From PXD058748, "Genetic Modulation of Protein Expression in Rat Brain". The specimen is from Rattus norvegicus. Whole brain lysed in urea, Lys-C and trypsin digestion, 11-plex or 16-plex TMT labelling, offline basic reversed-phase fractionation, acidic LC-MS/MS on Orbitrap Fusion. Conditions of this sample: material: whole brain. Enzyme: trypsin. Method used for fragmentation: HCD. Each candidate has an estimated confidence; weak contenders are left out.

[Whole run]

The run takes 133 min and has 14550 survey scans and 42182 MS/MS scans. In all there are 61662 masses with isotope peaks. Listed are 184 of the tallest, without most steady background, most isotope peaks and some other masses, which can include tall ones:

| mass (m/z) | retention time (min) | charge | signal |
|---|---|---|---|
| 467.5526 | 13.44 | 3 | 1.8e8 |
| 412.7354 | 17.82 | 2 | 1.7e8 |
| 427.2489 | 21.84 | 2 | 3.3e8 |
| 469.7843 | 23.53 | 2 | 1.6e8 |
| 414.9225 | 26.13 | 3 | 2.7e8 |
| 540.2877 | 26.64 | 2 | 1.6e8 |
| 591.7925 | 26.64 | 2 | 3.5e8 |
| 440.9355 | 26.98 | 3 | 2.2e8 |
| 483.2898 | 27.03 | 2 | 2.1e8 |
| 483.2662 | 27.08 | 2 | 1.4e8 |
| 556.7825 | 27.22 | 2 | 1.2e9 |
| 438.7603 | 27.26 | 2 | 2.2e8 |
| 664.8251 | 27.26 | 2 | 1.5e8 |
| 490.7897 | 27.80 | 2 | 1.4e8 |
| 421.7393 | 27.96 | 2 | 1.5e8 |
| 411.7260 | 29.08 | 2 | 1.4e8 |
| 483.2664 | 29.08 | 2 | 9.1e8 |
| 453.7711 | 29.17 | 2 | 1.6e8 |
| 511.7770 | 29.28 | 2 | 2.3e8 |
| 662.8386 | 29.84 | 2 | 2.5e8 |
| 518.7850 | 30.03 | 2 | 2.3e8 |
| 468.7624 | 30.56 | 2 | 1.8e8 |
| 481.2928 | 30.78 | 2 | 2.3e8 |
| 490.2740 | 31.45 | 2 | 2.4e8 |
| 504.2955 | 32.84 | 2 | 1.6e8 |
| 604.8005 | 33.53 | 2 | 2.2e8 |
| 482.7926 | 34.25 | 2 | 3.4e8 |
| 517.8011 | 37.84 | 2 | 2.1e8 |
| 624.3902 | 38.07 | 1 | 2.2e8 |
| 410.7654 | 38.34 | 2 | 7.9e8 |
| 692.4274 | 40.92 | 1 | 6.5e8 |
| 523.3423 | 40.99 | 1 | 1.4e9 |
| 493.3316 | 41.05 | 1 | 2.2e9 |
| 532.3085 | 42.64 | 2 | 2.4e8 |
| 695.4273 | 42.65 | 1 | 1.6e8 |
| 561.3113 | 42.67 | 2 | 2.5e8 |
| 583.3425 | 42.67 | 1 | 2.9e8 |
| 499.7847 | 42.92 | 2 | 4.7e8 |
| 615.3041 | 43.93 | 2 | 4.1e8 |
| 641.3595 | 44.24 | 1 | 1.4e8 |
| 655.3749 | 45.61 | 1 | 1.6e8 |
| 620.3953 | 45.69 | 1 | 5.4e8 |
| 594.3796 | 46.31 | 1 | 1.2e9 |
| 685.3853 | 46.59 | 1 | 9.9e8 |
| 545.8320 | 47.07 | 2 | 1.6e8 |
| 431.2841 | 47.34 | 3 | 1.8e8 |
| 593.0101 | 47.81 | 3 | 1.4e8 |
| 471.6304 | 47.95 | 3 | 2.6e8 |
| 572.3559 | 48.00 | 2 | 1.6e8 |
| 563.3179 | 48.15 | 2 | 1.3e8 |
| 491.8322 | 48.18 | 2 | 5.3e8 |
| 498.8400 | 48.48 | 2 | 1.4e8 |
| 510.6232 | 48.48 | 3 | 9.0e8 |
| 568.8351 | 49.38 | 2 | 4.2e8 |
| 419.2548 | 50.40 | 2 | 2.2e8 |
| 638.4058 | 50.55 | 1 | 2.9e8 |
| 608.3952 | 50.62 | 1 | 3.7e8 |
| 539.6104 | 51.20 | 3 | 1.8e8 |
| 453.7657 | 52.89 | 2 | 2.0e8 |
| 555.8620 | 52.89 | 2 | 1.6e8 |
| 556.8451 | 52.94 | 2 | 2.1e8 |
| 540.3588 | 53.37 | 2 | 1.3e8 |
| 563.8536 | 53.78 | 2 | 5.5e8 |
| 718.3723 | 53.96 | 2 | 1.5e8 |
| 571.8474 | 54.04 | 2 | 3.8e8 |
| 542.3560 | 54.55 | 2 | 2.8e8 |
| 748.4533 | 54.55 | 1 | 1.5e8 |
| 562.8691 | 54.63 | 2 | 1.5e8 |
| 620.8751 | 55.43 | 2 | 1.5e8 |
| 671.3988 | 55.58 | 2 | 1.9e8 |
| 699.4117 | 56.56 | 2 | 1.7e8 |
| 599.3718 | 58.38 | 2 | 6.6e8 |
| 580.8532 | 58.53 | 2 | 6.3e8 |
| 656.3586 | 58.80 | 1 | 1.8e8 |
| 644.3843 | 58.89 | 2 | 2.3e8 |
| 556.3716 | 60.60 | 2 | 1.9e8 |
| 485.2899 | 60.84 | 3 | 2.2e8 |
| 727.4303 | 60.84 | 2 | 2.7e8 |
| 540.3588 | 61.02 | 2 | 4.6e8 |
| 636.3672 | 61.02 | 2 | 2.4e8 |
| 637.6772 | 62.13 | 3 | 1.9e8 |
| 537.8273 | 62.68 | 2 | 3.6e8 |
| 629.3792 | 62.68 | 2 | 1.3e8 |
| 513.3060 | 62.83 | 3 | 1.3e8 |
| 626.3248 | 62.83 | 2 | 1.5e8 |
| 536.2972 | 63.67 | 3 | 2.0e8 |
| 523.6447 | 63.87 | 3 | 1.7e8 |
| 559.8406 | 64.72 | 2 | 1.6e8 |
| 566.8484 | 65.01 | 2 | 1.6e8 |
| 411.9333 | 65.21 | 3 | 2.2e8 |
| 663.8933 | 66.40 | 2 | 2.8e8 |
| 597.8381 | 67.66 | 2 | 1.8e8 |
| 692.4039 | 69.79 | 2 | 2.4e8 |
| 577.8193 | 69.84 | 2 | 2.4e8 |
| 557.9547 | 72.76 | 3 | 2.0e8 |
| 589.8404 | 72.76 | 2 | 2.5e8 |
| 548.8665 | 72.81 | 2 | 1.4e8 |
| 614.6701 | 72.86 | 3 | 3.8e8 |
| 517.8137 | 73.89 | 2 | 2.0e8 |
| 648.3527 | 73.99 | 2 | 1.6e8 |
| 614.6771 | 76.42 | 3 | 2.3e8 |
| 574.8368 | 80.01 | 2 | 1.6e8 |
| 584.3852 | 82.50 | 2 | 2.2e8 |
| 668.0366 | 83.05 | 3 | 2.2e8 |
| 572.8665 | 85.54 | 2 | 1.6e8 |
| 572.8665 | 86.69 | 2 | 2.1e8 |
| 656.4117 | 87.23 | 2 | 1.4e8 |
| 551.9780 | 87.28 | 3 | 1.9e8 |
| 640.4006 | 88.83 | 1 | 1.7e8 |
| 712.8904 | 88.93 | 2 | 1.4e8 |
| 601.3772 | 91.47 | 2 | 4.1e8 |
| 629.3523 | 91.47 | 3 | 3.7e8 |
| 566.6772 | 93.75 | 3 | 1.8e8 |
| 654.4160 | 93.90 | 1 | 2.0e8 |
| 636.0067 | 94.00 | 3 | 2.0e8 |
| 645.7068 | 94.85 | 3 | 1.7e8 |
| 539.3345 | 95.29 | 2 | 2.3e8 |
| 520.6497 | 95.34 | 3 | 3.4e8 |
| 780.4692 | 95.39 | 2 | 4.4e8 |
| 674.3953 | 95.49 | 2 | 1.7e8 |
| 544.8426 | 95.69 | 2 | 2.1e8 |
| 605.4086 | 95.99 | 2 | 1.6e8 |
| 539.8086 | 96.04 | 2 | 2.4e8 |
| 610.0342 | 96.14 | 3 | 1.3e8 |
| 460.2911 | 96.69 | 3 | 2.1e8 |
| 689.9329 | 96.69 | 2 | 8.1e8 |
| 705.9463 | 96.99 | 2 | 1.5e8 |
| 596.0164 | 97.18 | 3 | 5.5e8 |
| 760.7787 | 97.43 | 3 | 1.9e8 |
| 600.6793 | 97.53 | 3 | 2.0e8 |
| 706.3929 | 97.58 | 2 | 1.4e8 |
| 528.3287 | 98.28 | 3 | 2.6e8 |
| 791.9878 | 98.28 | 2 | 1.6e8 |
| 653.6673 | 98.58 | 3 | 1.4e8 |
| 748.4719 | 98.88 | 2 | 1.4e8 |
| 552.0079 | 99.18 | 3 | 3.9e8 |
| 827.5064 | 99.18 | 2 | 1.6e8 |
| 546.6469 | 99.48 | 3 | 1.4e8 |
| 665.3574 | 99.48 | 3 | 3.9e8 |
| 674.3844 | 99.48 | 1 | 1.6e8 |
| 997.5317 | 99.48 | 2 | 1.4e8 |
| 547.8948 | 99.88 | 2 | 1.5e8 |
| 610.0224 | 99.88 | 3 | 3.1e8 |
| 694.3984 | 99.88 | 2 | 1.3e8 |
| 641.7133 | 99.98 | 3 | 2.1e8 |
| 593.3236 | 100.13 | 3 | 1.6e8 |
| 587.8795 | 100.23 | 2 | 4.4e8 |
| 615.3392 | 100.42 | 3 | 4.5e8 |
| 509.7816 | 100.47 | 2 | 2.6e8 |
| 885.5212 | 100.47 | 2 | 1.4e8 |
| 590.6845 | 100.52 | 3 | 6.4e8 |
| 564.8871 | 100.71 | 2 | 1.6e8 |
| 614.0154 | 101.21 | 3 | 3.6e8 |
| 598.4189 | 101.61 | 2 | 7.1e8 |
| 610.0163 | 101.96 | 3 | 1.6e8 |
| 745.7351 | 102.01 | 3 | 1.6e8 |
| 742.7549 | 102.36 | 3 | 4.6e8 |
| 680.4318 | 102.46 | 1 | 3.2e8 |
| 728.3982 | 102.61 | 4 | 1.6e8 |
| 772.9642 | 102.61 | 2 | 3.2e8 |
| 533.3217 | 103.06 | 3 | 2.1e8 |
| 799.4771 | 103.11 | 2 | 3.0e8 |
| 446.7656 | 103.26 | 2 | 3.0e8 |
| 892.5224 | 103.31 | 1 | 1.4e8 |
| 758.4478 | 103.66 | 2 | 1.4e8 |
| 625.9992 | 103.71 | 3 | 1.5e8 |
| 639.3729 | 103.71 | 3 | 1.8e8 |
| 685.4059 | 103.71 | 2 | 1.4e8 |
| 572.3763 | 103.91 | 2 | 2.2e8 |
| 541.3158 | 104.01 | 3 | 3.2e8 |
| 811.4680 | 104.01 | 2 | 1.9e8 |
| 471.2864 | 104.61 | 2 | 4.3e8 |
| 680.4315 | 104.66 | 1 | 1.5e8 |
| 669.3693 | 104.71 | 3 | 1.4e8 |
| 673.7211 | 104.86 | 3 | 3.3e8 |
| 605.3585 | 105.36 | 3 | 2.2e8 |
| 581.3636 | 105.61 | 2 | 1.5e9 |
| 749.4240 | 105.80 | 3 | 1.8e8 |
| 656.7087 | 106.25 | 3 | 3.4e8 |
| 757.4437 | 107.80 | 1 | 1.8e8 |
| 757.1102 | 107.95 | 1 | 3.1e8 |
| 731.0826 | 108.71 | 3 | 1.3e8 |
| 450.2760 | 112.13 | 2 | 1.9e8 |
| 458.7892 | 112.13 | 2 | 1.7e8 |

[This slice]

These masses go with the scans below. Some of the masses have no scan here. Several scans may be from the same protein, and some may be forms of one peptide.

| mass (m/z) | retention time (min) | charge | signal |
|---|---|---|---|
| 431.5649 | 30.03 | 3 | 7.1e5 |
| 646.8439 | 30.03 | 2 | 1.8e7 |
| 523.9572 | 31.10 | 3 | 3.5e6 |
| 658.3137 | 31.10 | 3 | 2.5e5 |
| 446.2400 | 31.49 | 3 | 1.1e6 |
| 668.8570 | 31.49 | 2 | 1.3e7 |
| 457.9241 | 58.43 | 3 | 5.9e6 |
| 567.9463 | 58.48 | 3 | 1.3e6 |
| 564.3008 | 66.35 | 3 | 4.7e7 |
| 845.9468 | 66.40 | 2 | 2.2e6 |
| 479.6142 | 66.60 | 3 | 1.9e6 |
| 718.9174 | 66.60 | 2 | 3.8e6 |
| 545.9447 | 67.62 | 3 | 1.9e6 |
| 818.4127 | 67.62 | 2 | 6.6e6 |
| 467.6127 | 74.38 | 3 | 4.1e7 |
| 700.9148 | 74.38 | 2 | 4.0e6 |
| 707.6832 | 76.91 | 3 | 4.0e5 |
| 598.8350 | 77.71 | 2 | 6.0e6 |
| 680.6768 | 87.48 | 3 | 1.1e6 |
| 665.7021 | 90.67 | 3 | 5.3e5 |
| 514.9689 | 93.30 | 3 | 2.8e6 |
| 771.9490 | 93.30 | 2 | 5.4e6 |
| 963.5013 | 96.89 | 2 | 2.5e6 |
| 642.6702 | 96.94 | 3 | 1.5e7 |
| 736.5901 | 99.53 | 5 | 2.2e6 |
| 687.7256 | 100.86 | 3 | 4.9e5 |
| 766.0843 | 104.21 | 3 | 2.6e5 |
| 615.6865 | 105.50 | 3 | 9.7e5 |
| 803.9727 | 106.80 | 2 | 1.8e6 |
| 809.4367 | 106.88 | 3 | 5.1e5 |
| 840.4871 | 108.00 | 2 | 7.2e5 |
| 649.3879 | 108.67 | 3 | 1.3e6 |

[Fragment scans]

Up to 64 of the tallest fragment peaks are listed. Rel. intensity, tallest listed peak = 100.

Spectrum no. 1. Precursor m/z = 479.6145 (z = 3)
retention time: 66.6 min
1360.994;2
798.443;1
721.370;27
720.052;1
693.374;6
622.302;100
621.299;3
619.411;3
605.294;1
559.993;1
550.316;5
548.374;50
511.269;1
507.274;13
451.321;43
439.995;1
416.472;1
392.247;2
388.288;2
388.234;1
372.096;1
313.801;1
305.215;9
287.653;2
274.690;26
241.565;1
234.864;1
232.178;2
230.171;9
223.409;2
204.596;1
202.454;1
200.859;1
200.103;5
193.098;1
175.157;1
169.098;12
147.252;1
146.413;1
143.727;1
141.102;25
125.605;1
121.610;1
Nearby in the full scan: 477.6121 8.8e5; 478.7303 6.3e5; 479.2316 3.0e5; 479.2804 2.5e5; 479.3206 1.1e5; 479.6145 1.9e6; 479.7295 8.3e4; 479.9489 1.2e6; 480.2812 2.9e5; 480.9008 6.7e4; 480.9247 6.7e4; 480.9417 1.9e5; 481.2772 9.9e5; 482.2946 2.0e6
Peak identities: y1 +K[TMTpro] (451.321); y2 +P (548.374); y2²⁺ (274.690); y3 +A (619.411); b1 +[TMTpro]-S (392.247); b2 +D (507.274); b3 +D (622.302); b4 +V (721.370); a4 (693.374); internal-PA-CO (141.102); internal-PA (169.098); tag ion (305.215)
Likeliest peptide: [TMTpro]-SDDVPAPK[TMTpro], probability 0.99
Protein: Fibronectin (Fn1, P04937)

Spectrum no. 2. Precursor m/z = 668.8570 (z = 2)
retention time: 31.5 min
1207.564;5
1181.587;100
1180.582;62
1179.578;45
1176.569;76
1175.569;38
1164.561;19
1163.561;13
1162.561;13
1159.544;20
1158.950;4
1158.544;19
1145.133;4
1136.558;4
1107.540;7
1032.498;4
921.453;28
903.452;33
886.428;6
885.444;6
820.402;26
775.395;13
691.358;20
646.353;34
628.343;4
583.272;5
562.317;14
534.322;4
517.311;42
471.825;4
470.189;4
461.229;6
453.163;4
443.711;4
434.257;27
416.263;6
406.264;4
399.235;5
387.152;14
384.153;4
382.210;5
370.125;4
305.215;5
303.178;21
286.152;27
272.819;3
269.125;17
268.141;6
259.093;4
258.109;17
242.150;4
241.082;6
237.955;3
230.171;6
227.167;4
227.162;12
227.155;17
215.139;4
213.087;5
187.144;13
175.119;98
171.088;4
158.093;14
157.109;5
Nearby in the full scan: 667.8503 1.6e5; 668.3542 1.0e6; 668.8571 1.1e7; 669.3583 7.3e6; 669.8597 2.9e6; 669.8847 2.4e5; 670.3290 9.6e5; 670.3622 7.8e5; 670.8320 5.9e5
Peak identities: y1 +R (175.119); y2 +Q (303.178); y3 +I (416.263); y4 +T (517.311); y5 +E (646.353); y6 +E (775.395); y7 +Q (903.452); b1 +[TMTpro]-E (434.257); b2 +Q (562.317); b3 +E (691.358); b4 +E (820.402); b5 +T (921.453); y1-H2O (157.109); y1-NH3 (158.093); y2-NH3 (286.152); y3-NH3 (399.235); y5-H2O (628.343); y7-H2O (885.444); y7-NH3 (886.428); a1 (406.264); a2 (534.322); internal-TI-CO (187.144); internal-TI (215.139); internal-EE-H2O (241.082); internal-IQ (242.150); internal-QE (258.109); internal-EE (259.093); internal-QEE (387.152); tag ion (305.215)
Likeliest peptide: [TMTpro]-EQEETIQR, probability 0.99
Protein: Syntaxin-5 (Stx5, Q08851)

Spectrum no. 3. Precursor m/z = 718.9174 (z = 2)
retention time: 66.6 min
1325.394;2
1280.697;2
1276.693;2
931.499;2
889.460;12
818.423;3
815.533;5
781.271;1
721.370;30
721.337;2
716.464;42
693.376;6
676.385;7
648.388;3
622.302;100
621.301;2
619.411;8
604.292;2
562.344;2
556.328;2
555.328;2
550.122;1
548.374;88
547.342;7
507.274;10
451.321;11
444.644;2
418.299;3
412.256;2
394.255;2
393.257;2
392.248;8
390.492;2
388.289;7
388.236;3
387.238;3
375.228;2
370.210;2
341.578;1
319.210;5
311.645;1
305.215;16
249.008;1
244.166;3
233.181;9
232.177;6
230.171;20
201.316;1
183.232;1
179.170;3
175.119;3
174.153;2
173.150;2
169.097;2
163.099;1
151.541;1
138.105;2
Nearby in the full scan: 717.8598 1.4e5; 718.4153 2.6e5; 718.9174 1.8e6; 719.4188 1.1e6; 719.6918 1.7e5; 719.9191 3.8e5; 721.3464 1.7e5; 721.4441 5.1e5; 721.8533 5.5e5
Same neutral mass as scan 1, in a different charge state and at about the same time. Shared peaks include scan 1's b1, b2, b3, b4, y1, y2 and y3.
Peak identities: y1 +K[TMTpro] (451.321); y2 +P (548.374); y3 +A (619.411); y4 +P (716.464); y5 +V (815.533); b1 +[TMTpro]-S (392.248); b2 +D (507.274); b3 +D (622.302); b4 +V (721.370); b5 +P (818.423); b6 +A (889.460); b3-H2O (604.292); a4 (693.376); internal-PA (169.097); tag ion (305.215)
Likeliest peptide: [TMTpro]-SDDVPAPK[TMTpro], probability 0.99
Protein: Fibronectin (Fn1, P04937)

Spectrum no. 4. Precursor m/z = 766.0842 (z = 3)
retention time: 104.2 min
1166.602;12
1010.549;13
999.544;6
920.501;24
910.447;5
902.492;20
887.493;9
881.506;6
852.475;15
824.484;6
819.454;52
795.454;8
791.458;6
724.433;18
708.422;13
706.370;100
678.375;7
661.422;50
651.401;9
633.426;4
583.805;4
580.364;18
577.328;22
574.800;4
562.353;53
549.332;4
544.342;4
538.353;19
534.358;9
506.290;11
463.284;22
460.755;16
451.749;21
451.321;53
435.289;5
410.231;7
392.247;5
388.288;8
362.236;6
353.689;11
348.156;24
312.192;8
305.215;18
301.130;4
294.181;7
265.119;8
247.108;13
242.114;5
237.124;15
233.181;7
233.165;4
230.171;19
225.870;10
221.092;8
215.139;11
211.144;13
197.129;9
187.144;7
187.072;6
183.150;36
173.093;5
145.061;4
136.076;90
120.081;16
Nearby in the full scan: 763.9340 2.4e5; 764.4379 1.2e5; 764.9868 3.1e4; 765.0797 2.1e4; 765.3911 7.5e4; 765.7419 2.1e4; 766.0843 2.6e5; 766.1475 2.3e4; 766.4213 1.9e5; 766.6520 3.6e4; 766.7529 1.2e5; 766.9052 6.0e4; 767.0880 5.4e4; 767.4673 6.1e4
Peak identities: y1 +K[TMTpro] (451.321); y2 +E (580.364); y3 +A (651.401); y4 +G (708.422); y5 +S (795.454); y6 +G (852.475); y7 +F (999.544); b1 +[TMTpro]-S (392.247); b2 +N (506.290); b3 +A (577.328); b4 +E (706.370); b5 +I (819.454); b6 +T (920.501); y2-H2O (562.353); b6-H2O (902.492); b8-H2O (1166.602); a3 (549.332); a4 (678.375); a5 (791.458); internal-GS (145.061); internal-IT-CO (187.144); internal-IT-H2O (197.129); internal-IT (215.139); internal-TY-CO (237.124); internal-TY-H2O (247.108); internal-TY (265.119); immonium F (120.081); immonium Y (136.076); tag ion (305.215)
Likeliest peptide: [TMTpro]-SNAEITYTLFGSGAEK[TMTpro], probability 0.99
Protein: FAT atypical cadherin 1 (Fat1, A0A8I6AQL3)

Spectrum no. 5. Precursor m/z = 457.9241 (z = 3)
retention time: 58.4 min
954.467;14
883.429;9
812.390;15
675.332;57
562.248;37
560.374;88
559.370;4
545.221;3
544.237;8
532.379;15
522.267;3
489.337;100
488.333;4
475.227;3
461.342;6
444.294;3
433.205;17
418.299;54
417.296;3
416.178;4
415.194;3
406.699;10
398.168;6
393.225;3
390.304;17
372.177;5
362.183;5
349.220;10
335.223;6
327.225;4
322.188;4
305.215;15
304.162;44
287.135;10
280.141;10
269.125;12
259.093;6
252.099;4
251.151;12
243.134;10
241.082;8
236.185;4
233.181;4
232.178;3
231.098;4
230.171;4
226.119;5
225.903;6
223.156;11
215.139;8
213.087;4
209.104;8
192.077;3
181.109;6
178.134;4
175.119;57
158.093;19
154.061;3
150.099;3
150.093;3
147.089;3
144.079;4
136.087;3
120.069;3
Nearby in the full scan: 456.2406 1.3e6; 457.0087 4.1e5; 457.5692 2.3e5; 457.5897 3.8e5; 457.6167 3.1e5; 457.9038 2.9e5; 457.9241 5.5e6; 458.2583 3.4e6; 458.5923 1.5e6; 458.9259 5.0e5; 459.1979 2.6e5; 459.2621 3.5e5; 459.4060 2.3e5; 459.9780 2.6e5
Peak identities: y1 +R (175.119); y2 +E (304.162); y3 +E (433.205); y4 +E (562.248); y5 +L (675.332); y6 +H (812.390); y6²⁺ (406.699); y7 +A (883.429); y8 +A (954.467); b1 +[TMTpro]-L (418.299); b2 +A (489.337); b3 +A (560.374); b4²⁺ +H (349.220); y1-NH3 (158.093); y2-NH3 (287.135); y3-H2O (415.194); y3-NH3 (416.178); y4-H2O (544.237); y4-NH3 (545.221); a1 (390.304); a2 (461.342); a3 (532.379); internal-AH-CO (181.109); internal-AH (209.104); internal-LE-CO (215.139); internal-HL-CO (223.156); internal-EE-CO (231.098); internal-EE-H2O (241.082); internal-LE (243.134); internal-HL (251.151); internal-EE (259.093); internal-AAH (280.141); internal-AHL (322.188); internal-LEE (372.177); internal-AAHL (393.225); tag ion (305.215)
Likeliest peptide: [TMTpro]-LAAHLEEER, probability 0.99
Protein: Cortactin-binding protein 2 (Cttnbp2, Q2IBD4)

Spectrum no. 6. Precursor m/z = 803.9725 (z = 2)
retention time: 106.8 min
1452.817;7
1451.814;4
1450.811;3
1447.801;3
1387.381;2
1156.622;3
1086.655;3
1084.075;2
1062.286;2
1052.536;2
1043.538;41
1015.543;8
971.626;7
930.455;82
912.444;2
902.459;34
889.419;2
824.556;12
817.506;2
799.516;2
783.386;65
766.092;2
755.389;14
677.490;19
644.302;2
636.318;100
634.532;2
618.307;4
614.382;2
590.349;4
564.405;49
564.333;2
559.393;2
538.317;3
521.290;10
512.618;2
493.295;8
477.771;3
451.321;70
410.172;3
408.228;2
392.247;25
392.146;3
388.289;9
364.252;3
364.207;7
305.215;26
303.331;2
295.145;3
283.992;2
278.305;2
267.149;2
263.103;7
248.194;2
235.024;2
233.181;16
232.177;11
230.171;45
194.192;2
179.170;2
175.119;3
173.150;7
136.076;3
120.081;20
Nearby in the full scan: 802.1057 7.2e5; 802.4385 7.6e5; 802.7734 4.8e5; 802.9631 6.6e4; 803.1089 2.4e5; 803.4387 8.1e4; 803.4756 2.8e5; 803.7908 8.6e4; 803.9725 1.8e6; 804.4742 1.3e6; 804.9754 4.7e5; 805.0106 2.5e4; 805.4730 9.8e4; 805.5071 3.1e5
Peak identities: y1 +K[TMTpro] (451.321); y2 +L (564.405); y3 +I (677.490); y4 +F (824.556); y5 +F (971.626); y6 +D (1086.655); b1 +[TMTpro]-S (392.247); b2 +E (521.290); b3 +D (636.318); b4 +F (783.386); b5 +F (930.455); b6 +I (1043.538); b7 +L (1156.622); b3-H2O (618.307); b5-H2O (912.444); a1 (364.252); a2 (493.295); a4 (755.389); a5 (902.459); a6 (1015.543); internal-DF (263.103); internal-FF-CO (267.149); internal-FF (295.145); internal-EDF (392.146); internal-FFI (408.228); internal-DFF (410.172); immonium F (120.081); tag ion (305.215)
Likeliest peptide: [TMTpro]-SEDFFILK[TMTpro], probability 0.99
Protein: N-acyl-phosphatidylethanolamine-hydrolyzing phospholipase D (Napepld, Q769K2)

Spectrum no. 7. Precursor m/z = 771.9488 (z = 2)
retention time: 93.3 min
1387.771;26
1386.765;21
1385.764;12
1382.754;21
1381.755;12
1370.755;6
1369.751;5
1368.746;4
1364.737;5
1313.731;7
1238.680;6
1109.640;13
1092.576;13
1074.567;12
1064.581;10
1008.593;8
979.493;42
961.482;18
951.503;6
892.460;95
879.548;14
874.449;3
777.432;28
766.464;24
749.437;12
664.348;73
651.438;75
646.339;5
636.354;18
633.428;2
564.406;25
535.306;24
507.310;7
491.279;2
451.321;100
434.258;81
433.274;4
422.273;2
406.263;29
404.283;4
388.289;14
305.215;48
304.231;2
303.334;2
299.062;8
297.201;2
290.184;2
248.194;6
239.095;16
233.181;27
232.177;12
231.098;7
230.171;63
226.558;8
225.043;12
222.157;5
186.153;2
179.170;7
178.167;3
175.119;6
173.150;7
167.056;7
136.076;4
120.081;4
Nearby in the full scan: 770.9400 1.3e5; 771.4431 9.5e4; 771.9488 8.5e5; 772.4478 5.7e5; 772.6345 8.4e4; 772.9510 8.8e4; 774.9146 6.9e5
Peak identities: y1 +K[TMTpro] (451.321); y2 +L (564.406); y3 +S (651.438); y4 +D (766.464); y5 +L (879.548); y6 +E (1008.593); y7 +T (1109.640); b1 +[TMTpro]-E (434.258); b2 +T (535.306); b3 +E (664.348); b4 +L (777.432); b5 +D (892.460); b6 +S (979.493); b7 +L (1092.576); y3-H2O (633.428); y4-NH3 (749.437); b3-H2O (646.339); b5-H2O (874.449); b6-H2O (961.482); b7-H2O (1074.567); a1 (406.263); a2 (507.310); a3 (636.354); a6 (951.503); a7 (1064.581); internal-TE (231.098); tag ion (305.215)
Likeliest peptide: [TMTpro]-ETELDSLK[TMTpro], probability 0.99
Protein: Tax1-binding protein 1 homolog (Tax1bp1, Q66HA4)

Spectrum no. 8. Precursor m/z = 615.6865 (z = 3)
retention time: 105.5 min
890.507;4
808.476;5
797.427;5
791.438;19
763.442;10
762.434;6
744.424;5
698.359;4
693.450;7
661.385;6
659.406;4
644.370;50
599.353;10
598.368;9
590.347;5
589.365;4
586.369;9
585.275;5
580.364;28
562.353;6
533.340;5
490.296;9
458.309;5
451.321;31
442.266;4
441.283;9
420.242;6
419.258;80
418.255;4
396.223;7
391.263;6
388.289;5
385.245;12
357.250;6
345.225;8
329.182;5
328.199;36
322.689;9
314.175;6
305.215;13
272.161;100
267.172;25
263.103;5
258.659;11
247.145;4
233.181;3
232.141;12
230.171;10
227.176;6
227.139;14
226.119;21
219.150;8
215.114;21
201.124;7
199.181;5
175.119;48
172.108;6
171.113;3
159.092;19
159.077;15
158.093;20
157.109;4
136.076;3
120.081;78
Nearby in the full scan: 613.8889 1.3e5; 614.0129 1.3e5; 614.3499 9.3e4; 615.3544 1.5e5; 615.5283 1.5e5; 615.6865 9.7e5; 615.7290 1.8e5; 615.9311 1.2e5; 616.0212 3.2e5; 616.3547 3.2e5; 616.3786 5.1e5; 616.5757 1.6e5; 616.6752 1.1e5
Peak identities: y1 +K[TMTpro] (451.321); y2 +E (580.364); y3 +I (693.450); y4 +D (808.476); b1 +[TMTpro]-N (419.258); b3 +PQ (644.370); b4 +F (791.438); b5 +V (890.507); y2-H2O (562.353); a1 (391.263); a4 (763.442); immonium F (120.081); tag ion (305.215)
Likeliest peptide: [TMTpro]-NPQFVFDIEK[TMTpro], probability 0.99
Protein: Plexin-D1 (Plxnd1, D4AA77)

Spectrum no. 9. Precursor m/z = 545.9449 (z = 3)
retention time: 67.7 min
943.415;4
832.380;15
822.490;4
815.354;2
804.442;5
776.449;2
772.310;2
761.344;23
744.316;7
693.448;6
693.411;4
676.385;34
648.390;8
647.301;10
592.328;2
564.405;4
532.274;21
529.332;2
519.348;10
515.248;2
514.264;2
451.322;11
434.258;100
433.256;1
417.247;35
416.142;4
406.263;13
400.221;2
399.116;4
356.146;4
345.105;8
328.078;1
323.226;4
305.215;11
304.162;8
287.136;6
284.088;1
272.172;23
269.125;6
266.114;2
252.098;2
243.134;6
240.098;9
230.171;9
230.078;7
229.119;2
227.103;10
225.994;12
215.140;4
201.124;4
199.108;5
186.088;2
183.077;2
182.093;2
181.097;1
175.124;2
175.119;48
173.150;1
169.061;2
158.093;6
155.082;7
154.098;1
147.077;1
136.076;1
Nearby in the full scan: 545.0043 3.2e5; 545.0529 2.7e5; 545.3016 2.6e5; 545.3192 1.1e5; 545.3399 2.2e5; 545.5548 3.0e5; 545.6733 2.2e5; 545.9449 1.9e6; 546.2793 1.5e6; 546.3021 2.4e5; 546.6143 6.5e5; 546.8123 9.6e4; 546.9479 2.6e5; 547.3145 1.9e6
Peak identities: y1 +R (175.119); y2 +E (304.162); y3 +L (417.247); y4 +D (532.274); y5 +D (647.301); y6 +N (761.344); y7 +A (832.380); b1 +[TMTpro]-E (434.258); b3 +LE (676.385); b4 +Q (804.442); y1-NH3 (158.093); y2-NH3 (287.136); y3-NH3 (400.221); y4-H2O (514.264); y4-NH3 (515.248); y6-NH3 (744.316); y7-NH3 (815.354); y8-NH3 (943.415); b2-H2O (529.332); a1 (406.263); a2 (519.348); a3 (648.390); a4 (776.449); internal-AN (186.088); internal-DL-CO (201.124); internal-LE-CO (215.140); internal-DL (229.119); internal-ND (230.078); internal-LE (243.134); internal-NDD (345.105); internal-ANDD (416.142); tag ion (305.215)
Likeliest peptide: [TMTpro]-ELEQANDDLER, probability 0.99
Protein: Nuclear distribution protein nudE-like 1 (Ndel1, Q78PB6) (or a close relative)

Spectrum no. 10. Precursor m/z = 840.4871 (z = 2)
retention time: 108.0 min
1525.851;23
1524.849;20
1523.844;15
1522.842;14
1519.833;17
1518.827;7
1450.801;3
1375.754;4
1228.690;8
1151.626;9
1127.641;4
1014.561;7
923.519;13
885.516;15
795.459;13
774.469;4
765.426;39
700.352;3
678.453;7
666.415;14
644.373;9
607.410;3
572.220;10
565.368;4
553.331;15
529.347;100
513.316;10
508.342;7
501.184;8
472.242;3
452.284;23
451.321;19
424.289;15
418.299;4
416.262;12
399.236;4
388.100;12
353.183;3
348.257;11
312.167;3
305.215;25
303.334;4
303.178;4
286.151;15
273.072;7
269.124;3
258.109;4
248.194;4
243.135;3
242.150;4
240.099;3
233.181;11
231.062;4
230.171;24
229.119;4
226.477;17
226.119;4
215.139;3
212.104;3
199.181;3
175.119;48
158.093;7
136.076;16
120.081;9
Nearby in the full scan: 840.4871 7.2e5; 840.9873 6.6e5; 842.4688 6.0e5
Peak identities: y1 +R (175.119); y2 +Q (303.178); y3 +L (416.262); y4 +L (529.347); y5 +D (644.373); y7 +QI (885.516); y8 +E (1014.561); y9 +I (1127.641); y10 +T (1228.690); b1 +[TMTpro]-F (452.284); b2 +T (553.331); b3 +I (666.415); b4 +E (795.459); b5 +Q (923.519); b7 +ID (1151.626); y1-NH3 (158.093); y2-NH3 (286.151); y3-NH3 (399.236); a1 (424.289); internal-TI (215.139); internal-ID (229.119); internal-EQ-H2O (240.099); internal-QI (242.150); internal-IE (243.135); internal-EQ (258.109); internal-TIEQ (472.242); immonium F (120.081); tag ion (305.215)
Likeliest peptide: [TMTpro]-FTIEQIDLLQR, probability 0.99
Protein: Homeobox containing 1 (Hmbox1, A0A8I5Y5F7)

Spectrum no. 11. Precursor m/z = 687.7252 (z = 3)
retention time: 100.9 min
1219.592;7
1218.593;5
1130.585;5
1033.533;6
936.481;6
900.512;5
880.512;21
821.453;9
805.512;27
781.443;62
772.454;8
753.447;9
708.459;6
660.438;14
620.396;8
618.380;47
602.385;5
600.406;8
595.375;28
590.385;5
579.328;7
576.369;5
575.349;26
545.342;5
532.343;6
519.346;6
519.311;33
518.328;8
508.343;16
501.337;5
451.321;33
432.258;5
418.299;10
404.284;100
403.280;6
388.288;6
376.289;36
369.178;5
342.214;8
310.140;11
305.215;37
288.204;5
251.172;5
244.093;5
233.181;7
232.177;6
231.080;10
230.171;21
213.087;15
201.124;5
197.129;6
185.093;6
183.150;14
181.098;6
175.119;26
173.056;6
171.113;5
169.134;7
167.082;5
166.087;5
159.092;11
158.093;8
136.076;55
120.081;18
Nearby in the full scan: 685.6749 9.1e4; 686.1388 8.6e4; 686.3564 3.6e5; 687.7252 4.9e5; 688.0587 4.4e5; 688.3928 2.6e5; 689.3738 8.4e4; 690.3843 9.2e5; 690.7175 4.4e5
Peak identities: y1 +K[TMTpro] (451.321); y2 +G (508.343); y3 +S (595.375); y4 +L (708.459); y5 +P (805.512); b1 +[TMTpro]-V (404.284); b2 +D (519.311); b3 +V (618.380); b4 +Y (781.443); b5 +V (880.512); a1 (376.289); a3 (590.385); a4 (753.447); internal-LS (201.124); immonium Y (136.076); tag ion (305.215)
Likeliest peptide: [TMTpro]-VDVYVM[Oxidation]TQPLSGK[TMTpro], probability 0.99
Protein: Membrane-associated phosphatidylinositol transfer protein 1 (Pitpnm1, Q5U2N3)

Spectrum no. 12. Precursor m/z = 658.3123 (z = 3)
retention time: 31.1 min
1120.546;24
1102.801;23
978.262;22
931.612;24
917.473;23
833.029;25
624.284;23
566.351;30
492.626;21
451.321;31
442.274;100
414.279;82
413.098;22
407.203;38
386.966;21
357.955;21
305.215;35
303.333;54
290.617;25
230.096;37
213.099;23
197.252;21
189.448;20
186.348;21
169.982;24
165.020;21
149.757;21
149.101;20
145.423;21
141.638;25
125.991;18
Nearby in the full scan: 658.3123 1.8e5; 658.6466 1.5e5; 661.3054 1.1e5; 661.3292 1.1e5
Peak identities: y1 +K[TMTpro] (451.321); y2 +D (566.351); b1 +[TMTpro]-H (442.274); b4²⁺ +PC[Carbamidomethyl]N (407.203); b8²⁺ (624.284); a1 (414.279); tag ion (305.215)
Likeliest peptide: [TMTpro]-HPC[Carbamidomethyl]NASM[Oxidation]EC[Carbamidomethyl]DK[TMTpro], probability 0.75 or anything else, probability 0.25
Protein: Zinc finger protein 330 (Zfp330, D3ZSN4), if the peptide is right

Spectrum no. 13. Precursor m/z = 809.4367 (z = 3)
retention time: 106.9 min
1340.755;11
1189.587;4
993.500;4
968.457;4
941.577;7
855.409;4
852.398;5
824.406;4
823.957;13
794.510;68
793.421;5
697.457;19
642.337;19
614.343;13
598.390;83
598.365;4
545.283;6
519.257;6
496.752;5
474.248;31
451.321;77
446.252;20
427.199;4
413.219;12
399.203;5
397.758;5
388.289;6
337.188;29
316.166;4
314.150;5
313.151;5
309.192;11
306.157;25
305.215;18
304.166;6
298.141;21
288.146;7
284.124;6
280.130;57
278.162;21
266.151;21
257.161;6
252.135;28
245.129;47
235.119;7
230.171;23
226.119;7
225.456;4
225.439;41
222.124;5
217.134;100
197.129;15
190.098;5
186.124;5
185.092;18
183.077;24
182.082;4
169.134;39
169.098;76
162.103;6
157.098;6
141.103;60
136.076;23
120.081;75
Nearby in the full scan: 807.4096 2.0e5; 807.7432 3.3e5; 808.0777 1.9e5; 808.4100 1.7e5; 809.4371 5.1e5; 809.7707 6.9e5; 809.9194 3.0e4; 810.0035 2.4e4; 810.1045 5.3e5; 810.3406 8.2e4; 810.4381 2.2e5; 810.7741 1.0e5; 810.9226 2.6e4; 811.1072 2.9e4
Peak identities: y1 +K[TMTpro] (451.321); y2 +F (598.390); y3 +V (697.457); y4 +P (794.510); y4²⁺ (397.758); y5 +F (941.577); y10 (1340.755); b3 +[Acetyl]-ASP (298.141); b2-H2O (183.077); b3-H2O (280.130); b4-H2O (427.199); internal-PAG (226.119); internal-PAP (266.151); internal-PAH (306.157); internal-PAGS (313.151); internal-FPA (316.166); internal-PAPA (337.188); internal-PFPA (413.219); internal-PAPAH (474.248); immonium F (120.081); tag ion (305.215)
Likeliest peptide: [Acetyl]-ASPFPAPAPAHPAGSSFPVFK[TMTpro], probability 0.90
Protein: Beta-arrestin-1 (Arrb1, A0A8L2QMJ8)

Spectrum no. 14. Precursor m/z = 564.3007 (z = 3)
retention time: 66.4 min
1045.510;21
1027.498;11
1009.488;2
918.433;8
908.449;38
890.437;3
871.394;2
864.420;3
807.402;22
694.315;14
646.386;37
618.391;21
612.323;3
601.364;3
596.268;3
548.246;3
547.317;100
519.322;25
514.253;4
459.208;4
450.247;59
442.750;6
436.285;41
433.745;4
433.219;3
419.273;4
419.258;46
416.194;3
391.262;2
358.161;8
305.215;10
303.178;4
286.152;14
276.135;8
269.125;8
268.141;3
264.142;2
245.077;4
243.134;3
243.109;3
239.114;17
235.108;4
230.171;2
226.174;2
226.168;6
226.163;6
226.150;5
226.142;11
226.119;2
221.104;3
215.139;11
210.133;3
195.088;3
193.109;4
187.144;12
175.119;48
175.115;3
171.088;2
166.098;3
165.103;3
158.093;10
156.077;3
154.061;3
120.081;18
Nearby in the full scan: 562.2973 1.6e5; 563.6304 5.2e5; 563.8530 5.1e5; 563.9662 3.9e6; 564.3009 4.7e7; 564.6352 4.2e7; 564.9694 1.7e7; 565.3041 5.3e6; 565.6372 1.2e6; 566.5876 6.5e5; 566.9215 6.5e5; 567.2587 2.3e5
Peak identities: y1 +R (175.119); y2 +Q (303.178); y3 +F (450.247); y5 +ED (694.315); y6 +L (807.402); y7 +T (908.449); y8 +H (1045.510); b1 +[TMTpro]-N (419.258); b2 +Q (547.317); b3 +V (646.386); b5²⁺ +HT (442.750); y1-NH3 (158.093); y2-NH3 (286.152); y3-NH3 (433.219); y4-NH3 (548.246); y7-H2O (890.437); y8-H2O (1027.498); y8-H2O²⁺ (514.253); b5-H2O²⁺ (433.745); b8-H2O²⁺ (612.323); a1 (391.262); a2 (519.322); a3 (618.391); internal-TL-CO (187.144); internal-TL (215.139); internal-HT-H2O (221.104); internal-HT (239.114); internal-LE (243.134); internal-ED (245.077); internal-FQ (276.135); internal-LED (358.161); internal-TLED (459.208); immonium F (120.081); tag ion (305.215)
Likeliest peptide: [TMTpro]-NQVHTLEDFQR, probability 0.99
Protein: 3-hydroxyacyl-CoA dehydrogenase type-2 (Hsd17b10, O70351)

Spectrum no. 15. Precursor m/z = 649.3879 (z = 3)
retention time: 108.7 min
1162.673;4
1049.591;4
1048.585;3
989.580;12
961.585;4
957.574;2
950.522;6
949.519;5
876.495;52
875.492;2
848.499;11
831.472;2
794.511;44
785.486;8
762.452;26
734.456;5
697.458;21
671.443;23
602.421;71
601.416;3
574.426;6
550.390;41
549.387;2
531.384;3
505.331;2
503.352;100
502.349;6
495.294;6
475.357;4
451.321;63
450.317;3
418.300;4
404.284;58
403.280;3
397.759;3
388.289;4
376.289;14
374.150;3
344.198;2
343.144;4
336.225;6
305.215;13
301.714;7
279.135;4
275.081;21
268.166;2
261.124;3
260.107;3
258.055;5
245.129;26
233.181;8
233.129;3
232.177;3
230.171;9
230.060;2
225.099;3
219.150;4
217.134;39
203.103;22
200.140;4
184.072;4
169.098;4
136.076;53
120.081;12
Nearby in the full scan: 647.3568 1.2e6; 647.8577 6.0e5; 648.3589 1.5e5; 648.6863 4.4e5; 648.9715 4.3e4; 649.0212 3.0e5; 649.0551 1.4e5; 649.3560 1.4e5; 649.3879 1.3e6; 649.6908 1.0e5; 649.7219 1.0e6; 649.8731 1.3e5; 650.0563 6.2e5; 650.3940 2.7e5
Peak identities: y1 +K[TMTpro] (451.321); y2 +V (550.390); y3 +F (697.458); y4 +P (794.511); y4²⁺ (397.759); y5 +Y (957.574); b1 +[TMTpro]-V (404.284); b2 +V (503.352); b3 +V (602.421); b4 +C[Carbamidomethyl] (762.452); b5 +N (876.495); b6 +L (989.580); a1 (376.289); a2 (475.357); a3 (574.426); a4 (734.456); a5 (848.499); a6 (961.585); internal-PF-CO (217.134); internal-YP-CO (233.129); internal-PF (245.129); internal-VC[Carbamidomethyl] (260.107); internal-YP (261.124); internal-C[Carbamidomethyl]N (275.081); internal-PFV (344.198); internal-VC[Carbamidomethyl]N (374.150); immonium F (120.081); immonium Y (136.076); tag ion (305.215)
Likeliest peptide: [TMTpro]-VVVC[Carbamidomethyl]NLYPFVK[TMTpro], probability 0.99
Protein: Bifunctional purine biosynthesis protein ATIC (Atic, O35567)

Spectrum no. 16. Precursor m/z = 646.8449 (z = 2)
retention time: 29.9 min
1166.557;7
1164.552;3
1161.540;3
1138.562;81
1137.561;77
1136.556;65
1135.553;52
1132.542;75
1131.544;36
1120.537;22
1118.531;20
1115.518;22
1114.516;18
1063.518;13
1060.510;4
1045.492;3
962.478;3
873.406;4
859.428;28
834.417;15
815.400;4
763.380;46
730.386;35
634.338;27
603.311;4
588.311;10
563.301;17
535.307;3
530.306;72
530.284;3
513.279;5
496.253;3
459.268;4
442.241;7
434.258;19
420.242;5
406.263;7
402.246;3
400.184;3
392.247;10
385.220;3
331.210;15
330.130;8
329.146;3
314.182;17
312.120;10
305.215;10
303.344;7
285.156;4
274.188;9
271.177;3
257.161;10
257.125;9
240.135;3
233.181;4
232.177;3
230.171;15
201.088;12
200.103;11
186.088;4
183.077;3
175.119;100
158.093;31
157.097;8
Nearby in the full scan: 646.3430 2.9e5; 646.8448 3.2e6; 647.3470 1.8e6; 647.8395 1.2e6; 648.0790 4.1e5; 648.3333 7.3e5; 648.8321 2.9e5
Peak identities: y1 +R (175.119); y2 +V (274.188); y3 +G (331.210); y4 +Q (459.268); y5 +A (530.306); y7 +AE (730.386); y8 +E (859.428); b1 +[TMTpro]-E (434.258); b2 +E (563.301); b3 +A (634.338); b4 +E (763.380); b5 +A (834.417); b6 +Q (962.478); y1-NH3 (158.093); y2-NH3 (257.161); y3-NH3 (314.182); y4-NH3 (442.241); y5-NH3 (513.279); a1 (406.263); a2 (535.307); internal-GV (157.097); internal-EA-H2O (183.077); internal-QG (186.088); internal-AQ (200.103); internal-EA (201.088); internal-AQG (257.125); internal-QGV (285.156); internal-EAE-H2O (312.120); internal-EAQ (329.146); internal-EAE (330.130); internal-AEAQ (400.184); tag ion (305.215)
Likeliest peptide: [TMTpro]-EEAEAQGVR, probability 0.99
Protein: Hepatoma-derived growth factor (Hdgf, Q8VHK7)

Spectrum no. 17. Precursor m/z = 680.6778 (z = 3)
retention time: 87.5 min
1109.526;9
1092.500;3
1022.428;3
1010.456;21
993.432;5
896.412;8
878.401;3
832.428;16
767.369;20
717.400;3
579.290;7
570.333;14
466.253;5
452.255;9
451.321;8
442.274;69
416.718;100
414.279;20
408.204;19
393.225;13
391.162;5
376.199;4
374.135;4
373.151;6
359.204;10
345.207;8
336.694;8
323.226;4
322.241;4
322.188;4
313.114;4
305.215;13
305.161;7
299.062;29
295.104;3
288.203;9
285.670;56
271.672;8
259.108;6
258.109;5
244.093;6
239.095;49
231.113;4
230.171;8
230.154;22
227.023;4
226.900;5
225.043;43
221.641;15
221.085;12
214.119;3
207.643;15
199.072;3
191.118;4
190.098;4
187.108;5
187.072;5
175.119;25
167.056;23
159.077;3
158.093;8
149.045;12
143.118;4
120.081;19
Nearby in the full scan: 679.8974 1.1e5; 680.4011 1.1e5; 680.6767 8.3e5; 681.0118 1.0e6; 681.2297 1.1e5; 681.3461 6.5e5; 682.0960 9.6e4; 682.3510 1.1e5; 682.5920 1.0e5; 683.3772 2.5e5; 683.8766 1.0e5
Peak identities: y1 +R (175.119); y2 +F (322.188); y3 +A (393.225); y5 +GE (579.290); y7 +ST (767.369); y8 +E (896.412); y9 +N (1010.456); y10 +V (1109.526); b1 +[TMTpro]-H (442.274); b1²⁺ (221.641); b2 +Q (570.333); b2²⁺ (285.670); b3 +F (717.400); b3²⁺ (359.204); b4 +D (832.428); b4²⁺ (416.718); b5²⁺ +V (466.253); y1-NH3 (158.093); y2-NH3 (305.161); y3-NH3 (376.199); y8-H2O (878.401); y9-NH3 (993.432); y10-NH3 (1092.500); b4-NH3²⁺ (408.204); a1 (414.279); internal-TG (159.077); internal-GE (187.072); internal-VN (214.119); internal-NE (244.093); internal-GEA (258.109); internal-QFD (391.162); immonium F (120.081); tag ion (305.215)
Likeliest peptide: [TMTpro]-HQFDVVNESTGEAFR, probability 0.99
Protein: GTPase activating Rap/RanGAP domain-like 3 (Garnl3, A0A8I5ZUD1)

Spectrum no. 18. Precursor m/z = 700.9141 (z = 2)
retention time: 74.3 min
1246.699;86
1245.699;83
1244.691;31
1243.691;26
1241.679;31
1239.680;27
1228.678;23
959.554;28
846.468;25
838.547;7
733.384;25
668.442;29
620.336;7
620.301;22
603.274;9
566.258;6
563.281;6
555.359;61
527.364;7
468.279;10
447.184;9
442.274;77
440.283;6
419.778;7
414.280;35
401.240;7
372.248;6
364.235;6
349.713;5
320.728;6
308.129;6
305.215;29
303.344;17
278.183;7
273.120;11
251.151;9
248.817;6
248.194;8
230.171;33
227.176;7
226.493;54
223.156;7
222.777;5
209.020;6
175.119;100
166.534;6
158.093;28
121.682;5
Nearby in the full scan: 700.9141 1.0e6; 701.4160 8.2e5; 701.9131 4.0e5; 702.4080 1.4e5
Peak identities: y1 +R (175.119); y5 (563.281); y6 +G (620.301); y7 +I (733.384); y8 +I (846.468); y9 +L (959.554); b1 +[TMTpro]-H (442.274); b2 +L (555.359); b3 +I (668.442); b5 +IG (838.547); b5²⁺ (419.778); y1-NH3 (158.093); y2-NH3 (273.120); y4-NH3 (447.184); y6-NH3 (603.274); a1 (414.280); a2 (527.364); internal-LI (227.176); tag ion (305.215)
Likeliest peptide: [TMTpro]-HLIIGVSSDR, probability 0.99
Protein: ATP synthase F(1) complex subunit gamma, mitochondrial (Atp5f1c, P35435)

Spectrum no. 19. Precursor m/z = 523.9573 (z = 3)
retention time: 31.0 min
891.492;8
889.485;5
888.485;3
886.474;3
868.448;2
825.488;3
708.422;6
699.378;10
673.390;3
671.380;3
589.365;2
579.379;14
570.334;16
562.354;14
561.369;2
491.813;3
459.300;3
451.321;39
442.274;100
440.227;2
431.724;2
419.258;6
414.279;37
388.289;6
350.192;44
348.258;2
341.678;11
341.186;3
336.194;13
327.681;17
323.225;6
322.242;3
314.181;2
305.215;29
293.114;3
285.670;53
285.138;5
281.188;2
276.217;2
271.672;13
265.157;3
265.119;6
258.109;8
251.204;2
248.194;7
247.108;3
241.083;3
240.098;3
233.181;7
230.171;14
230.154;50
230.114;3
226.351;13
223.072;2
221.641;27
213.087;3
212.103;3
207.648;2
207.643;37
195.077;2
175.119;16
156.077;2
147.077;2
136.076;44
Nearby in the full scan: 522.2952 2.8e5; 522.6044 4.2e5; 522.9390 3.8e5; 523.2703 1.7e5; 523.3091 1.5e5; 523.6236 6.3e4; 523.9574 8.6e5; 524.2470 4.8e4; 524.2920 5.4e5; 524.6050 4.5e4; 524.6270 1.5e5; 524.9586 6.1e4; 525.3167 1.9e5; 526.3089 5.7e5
Peak identities: y1 +K[TMTpro] (451.321); y2 +Q (579.379); y3 +E (708.422); b1 +[TMTpro]-H (442.274); b1²⁺ (221.641); b2 +Q (570.334); b2²⁺ (285.670); b3 +E (699.378); b3²⁺ (350.192); b4²⁺ +Y (431.724); y2-H2O (561.369); y2-NH3 (562.354); b3-H2O²⁺ (341.186); b3-NH3²⁺ (341.678); a1 (414.279); a3 (671.380); internal-QE-CO (230.114); internal-QE-H2O (240.098); internal-QE (258.109); internal-EY-CO (265.119); internal-EY (293.114); immonium Y (136.076); tag ion (305.215)
Likeliest peptide: [TMTpro]-HQEYEQK[TMTpro], probability 0.98
Protein: CCR4-NOT transcription complex, subunit 4 (Cnot4, A0ABZ3NNF0)

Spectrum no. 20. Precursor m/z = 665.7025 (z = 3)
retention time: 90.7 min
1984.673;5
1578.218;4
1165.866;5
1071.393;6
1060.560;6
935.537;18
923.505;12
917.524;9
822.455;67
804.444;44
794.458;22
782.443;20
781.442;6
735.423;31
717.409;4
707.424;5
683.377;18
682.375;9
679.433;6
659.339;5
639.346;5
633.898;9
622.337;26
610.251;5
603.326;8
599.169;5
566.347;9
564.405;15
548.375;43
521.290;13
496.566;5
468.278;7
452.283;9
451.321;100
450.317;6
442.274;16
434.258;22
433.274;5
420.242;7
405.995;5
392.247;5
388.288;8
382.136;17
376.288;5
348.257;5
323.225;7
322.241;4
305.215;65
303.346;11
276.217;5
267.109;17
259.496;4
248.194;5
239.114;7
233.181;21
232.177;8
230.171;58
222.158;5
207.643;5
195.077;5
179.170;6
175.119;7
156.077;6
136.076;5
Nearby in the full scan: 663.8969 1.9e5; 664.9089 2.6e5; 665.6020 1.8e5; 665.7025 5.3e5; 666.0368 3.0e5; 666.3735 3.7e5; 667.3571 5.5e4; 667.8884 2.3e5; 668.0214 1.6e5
Peak identities: y1 +K[TMTpro] (451.321); y2 +D (566.347); y3 +L (679.433); y4 +D (794.458); y5 +E (923.505); y6 +H (1060.560); b1 +[TMTpro]-E (434.258); b2 +S (521.290); b3 +T (622.337); b4 +L (735.423); b5 +S (822.455); b6 +I (935.537); b4-H2O (717.409); b5-H2O (804.444); b6-H2O (917.524); a4 (707.424); internal-HE-CO (239.114); internal-HE (267.109); internal-HED (382.136); tag ion (305.215)
Likeliest peptide: [TMTpro]-ESTLSIHEDLDK[TMTpro], probability 0.99
Protein: Nuclear receptor coactivator 7 (Ncoa7, F1LWN1)

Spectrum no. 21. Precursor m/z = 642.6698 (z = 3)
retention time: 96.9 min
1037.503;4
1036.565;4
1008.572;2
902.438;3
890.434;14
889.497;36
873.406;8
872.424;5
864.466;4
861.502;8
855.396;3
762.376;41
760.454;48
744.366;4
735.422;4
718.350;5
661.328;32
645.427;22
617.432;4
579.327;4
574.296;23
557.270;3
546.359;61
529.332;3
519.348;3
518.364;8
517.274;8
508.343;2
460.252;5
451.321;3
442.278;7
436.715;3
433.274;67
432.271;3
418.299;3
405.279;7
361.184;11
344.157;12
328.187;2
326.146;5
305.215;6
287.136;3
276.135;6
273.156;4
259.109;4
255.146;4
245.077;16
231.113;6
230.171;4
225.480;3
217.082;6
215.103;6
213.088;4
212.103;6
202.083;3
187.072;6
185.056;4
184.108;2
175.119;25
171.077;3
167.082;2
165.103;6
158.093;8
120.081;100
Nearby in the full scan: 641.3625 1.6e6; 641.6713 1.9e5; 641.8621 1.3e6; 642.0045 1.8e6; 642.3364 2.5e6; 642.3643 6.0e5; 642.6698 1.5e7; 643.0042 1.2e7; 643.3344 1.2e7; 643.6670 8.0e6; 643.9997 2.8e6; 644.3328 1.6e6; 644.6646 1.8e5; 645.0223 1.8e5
Peak identities: y1 +R (175.119); y3 +GE (361.184); y4 +V (460.252); y5 +G (517.274); y6 +G (574.296); y7 +S (661.328); y8 +T (762.376); y9 +Q (890.434); y10 +F (1037.503); b1 +[TMTpro]-Q (433.274); b2 +L (546.359); b3 +V (645.427); b4 +D (760.454); b5 +E (889.497); b6 +F (1036.565); y1-NH3 (158.093); y2-NH3 (287.136); y3-NH3 (344.157); y6-NH3 (557.270); y8-H2O (744.366); y9-H2O (872.424); y9-NH3 (873.406); y9-H2O²⁺ (436.715); b2-NH3 (529.332); a1 (405.279); a2 (518.364); a3 (617.432); a5 (861.502); a6 (1008.572); internal-GE (187.072); internal-SGG (202.083); internal-VD (215.103); internal-DE-CO (217.082); internal-DE (245.077); internal-FQ (276.135); internal-LVD (328.187); immonium F (120.081); tag ion (305.215)
Likeliest peptide: [TMTpro]-QLVDEFQTSGGVGER, probability 0.99
Protein: Carnitine O-acetyltransferase (Crat, Q704S8)

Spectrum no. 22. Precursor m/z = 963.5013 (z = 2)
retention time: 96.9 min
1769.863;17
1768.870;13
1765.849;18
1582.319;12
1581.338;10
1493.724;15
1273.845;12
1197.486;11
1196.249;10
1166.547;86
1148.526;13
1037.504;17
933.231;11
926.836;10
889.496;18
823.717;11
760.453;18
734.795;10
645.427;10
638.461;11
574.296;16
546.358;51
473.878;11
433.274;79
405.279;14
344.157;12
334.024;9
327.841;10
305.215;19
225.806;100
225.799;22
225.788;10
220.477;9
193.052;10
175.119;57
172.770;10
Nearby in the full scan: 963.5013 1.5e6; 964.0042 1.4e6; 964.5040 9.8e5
Same neutral mass as scan 21, in a different charge state and at about the same time. Recurring here: that scan's b1, b2, b3, b4, b5, y1, y6 and y10.
Peak identities: y1 +R (175.119); y6 (574.296); y10 (1037.504); y11 +E (1166.547); y14 +LVD (1493.724); b1 +[TMTpro]-Q (433.274); b2 +L (546.358); b3 +V (645.427); b4 +D (760.453); b5 +E (889.496); y3-NH3 (344.157); y11-H2O (1148.526); a1 (405.279); tag ion (305.215)
Likeliest peptide: [TMTpro]-QLVDEFQTSGGVGER, probability 0.99
Protein: Carnitine O-acetyltransferase (Crat, Q704S8)

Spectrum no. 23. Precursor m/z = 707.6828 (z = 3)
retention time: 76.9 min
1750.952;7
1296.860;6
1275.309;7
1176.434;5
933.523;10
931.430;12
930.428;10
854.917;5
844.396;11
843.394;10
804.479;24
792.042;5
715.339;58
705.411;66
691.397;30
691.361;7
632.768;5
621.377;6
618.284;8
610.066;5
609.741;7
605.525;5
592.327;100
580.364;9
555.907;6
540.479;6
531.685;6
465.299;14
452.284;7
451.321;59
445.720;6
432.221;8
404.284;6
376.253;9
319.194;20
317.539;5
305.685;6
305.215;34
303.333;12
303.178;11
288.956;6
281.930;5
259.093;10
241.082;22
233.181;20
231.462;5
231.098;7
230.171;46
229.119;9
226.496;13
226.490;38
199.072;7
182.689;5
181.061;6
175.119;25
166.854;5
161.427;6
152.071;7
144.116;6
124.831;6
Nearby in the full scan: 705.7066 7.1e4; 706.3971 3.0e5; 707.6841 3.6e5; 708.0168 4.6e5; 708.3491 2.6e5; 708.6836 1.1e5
Peak identities: y1 +R (175.119); y2 +Q (303.178); y3 +E (432.221); y5 +GE (618.284); y6 +P (715.339); y8 +GA (843.394); y9 +S (930.428); b1 +[TMTpro]-A (376.253); b3 +TD (592.327); b4 +I (705.411); b5 +V (804.479); b6 +E (933.523); tag ion (305.215); y8 iso1 (844.396)
Likeliest peptide: [TMTpro]-ATDIVEEESGAPGEEQR, probability 0.99
Protein: Pre-mRNA-splicing factor ATP-dependent RNA helicase DHX16 (Dhx16, A0A9K3Y7B8)

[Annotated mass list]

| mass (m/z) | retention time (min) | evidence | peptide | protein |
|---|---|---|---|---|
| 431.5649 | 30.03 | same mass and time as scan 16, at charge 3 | [TMTpro]-EEAEAQGVR | Hdgf |
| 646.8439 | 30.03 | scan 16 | [TMTpro]-EEAEAQGVR | Hdgf |
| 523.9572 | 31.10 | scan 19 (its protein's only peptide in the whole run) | [TMTpro]-HQEYEQK[TMTpro] | Cnot4 (rests on one peptide) |
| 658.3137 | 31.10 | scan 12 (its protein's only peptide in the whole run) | [TMTpro]-HPC[Carbamidomethyl]NASM[Oxidation]EC[Carbamidomethyl]DK[TMTpro] (uncertain) | Zfp330, if the peptide is right (rests on one peptide) |
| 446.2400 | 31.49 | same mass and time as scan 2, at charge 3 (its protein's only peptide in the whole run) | [TMTpro]-EQEETIQR | Stx5 (rests on one peptide) |
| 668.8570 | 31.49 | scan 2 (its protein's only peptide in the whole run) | [TMTpro]-EQEETIQR | Stx5 (rests on one peptide) |
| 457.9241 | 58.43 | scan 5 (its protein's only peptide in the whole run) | [TMTpro]-LAAHLEEER | Cttnbp2 (rests on one peptide) |
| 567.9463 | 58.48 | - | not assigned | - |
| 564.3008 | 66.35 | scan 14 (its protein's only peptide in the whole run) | [TMTpro]-NQVHTLEDFQR | Hsd17b10 (rests on one peptide) |
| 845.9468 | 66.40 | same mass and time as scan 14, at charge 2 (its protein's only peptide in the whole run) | [TMTpro]-NQVHTLEDFQR | Hsd17b10 (rests on one peptide) |
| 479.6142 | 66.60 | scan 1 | [TMTpro]-SDDVPAPK[TMTpro] | Fn1 |
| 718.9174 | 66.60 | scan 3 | [TMTpro]-SDDVPAPK[TMTpro] | Fn1 |
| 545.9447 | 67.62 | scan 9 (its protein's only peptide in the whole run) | [TMTpro]-ELEQANDDLER | Ndel1 (or a close relative) (rests on one peptide) |
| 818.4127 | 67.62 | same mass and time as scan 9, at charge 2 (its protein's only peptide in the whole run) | [TMTpro]-ELEQANDDLER | Ndel1 (or a close relative) (rests on one peptide) |
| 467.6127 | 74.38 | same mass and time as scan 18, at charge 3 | [TMTpro]-HLIIGVSSDR | Atp5f1c |
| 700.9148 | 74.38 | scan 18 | [TMTpro]-HLIIGVSSDR | Atp5f1c |
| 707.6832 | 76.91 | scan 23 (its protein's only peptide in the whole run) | [TMTpro]-ATDIVEEESGAPGEEQR | Dhx16 (rests on one peptide) |
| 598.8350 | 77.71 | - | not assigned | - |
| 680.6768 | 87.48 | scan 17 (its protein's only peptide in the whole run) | [TMTpro]-HQFDVVNESTGEAFR | Garnl3 (rests on one peptide) |
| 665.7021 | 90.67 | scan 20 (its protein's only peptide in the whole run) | [TMTpro]-ESTLSIHEDLDK[TMTpro] | Ncoa7 (rests on one peptide) |
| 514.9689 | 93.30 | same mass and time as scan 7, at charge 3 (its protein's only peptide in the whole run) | [TMTpro]-ETELDSLK[TMTpro] | Tax1bp1 (rests on one peptide) |
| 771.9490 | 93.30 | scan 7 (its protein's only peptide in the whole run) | [TMTpro]-ETELDSLK[TMTpro] | Tax1bp1 (rests on one peptide) |
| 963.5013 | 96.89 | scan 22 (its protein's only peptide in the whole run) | [TMTpro]-QLVDEFQTSGGVGER | Crat (rests on one peptide) |
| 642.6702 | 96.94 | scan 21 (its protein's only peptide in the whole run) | [TMTpro]-QLVDEFQTSGGVGER | Crat (rests on one peptide) |
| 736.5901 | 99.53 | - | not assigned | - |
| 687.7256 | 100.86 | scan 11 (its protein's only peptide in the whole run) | [TMTpro]-VDVYVM[Oxidation]TQPLSGK[TMTpro] | Pitpnm1 (rests on one peptide) |
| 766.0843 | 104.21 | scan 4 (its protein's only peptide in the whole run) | [TMTpro]-SNAEITYTLFGSGAEK[TMTpro] | Fat1 (rests on one peptide) |
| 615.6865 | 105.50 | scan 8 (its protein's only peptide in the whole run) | [TMTpro]-NPQFVFDIEK[TMTpro] | Plxnd1 (rests on one peptide) |
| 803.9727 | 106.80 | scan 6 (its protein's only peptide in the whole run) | [TMTpro]-SEDFFILK[TMTpro] | Napepld (rests on one peptide) |
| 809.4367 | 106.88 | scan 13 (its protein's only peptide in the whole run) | [Acetyl]-ASPFPAPAPAHPAGSSFPVFK[TMTpro] | Arrb1 (rests on one peptide) |
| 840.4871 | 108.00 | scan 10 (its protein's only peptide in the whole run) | [TMTpro]-FTIEQIDLLQR | Hmbox1 (rests on one peptide) |
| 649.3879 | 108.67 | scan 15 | [TMTpro]-VVVC[Carbamidomethyl]NLYPFVK[TMTpro] | Atic |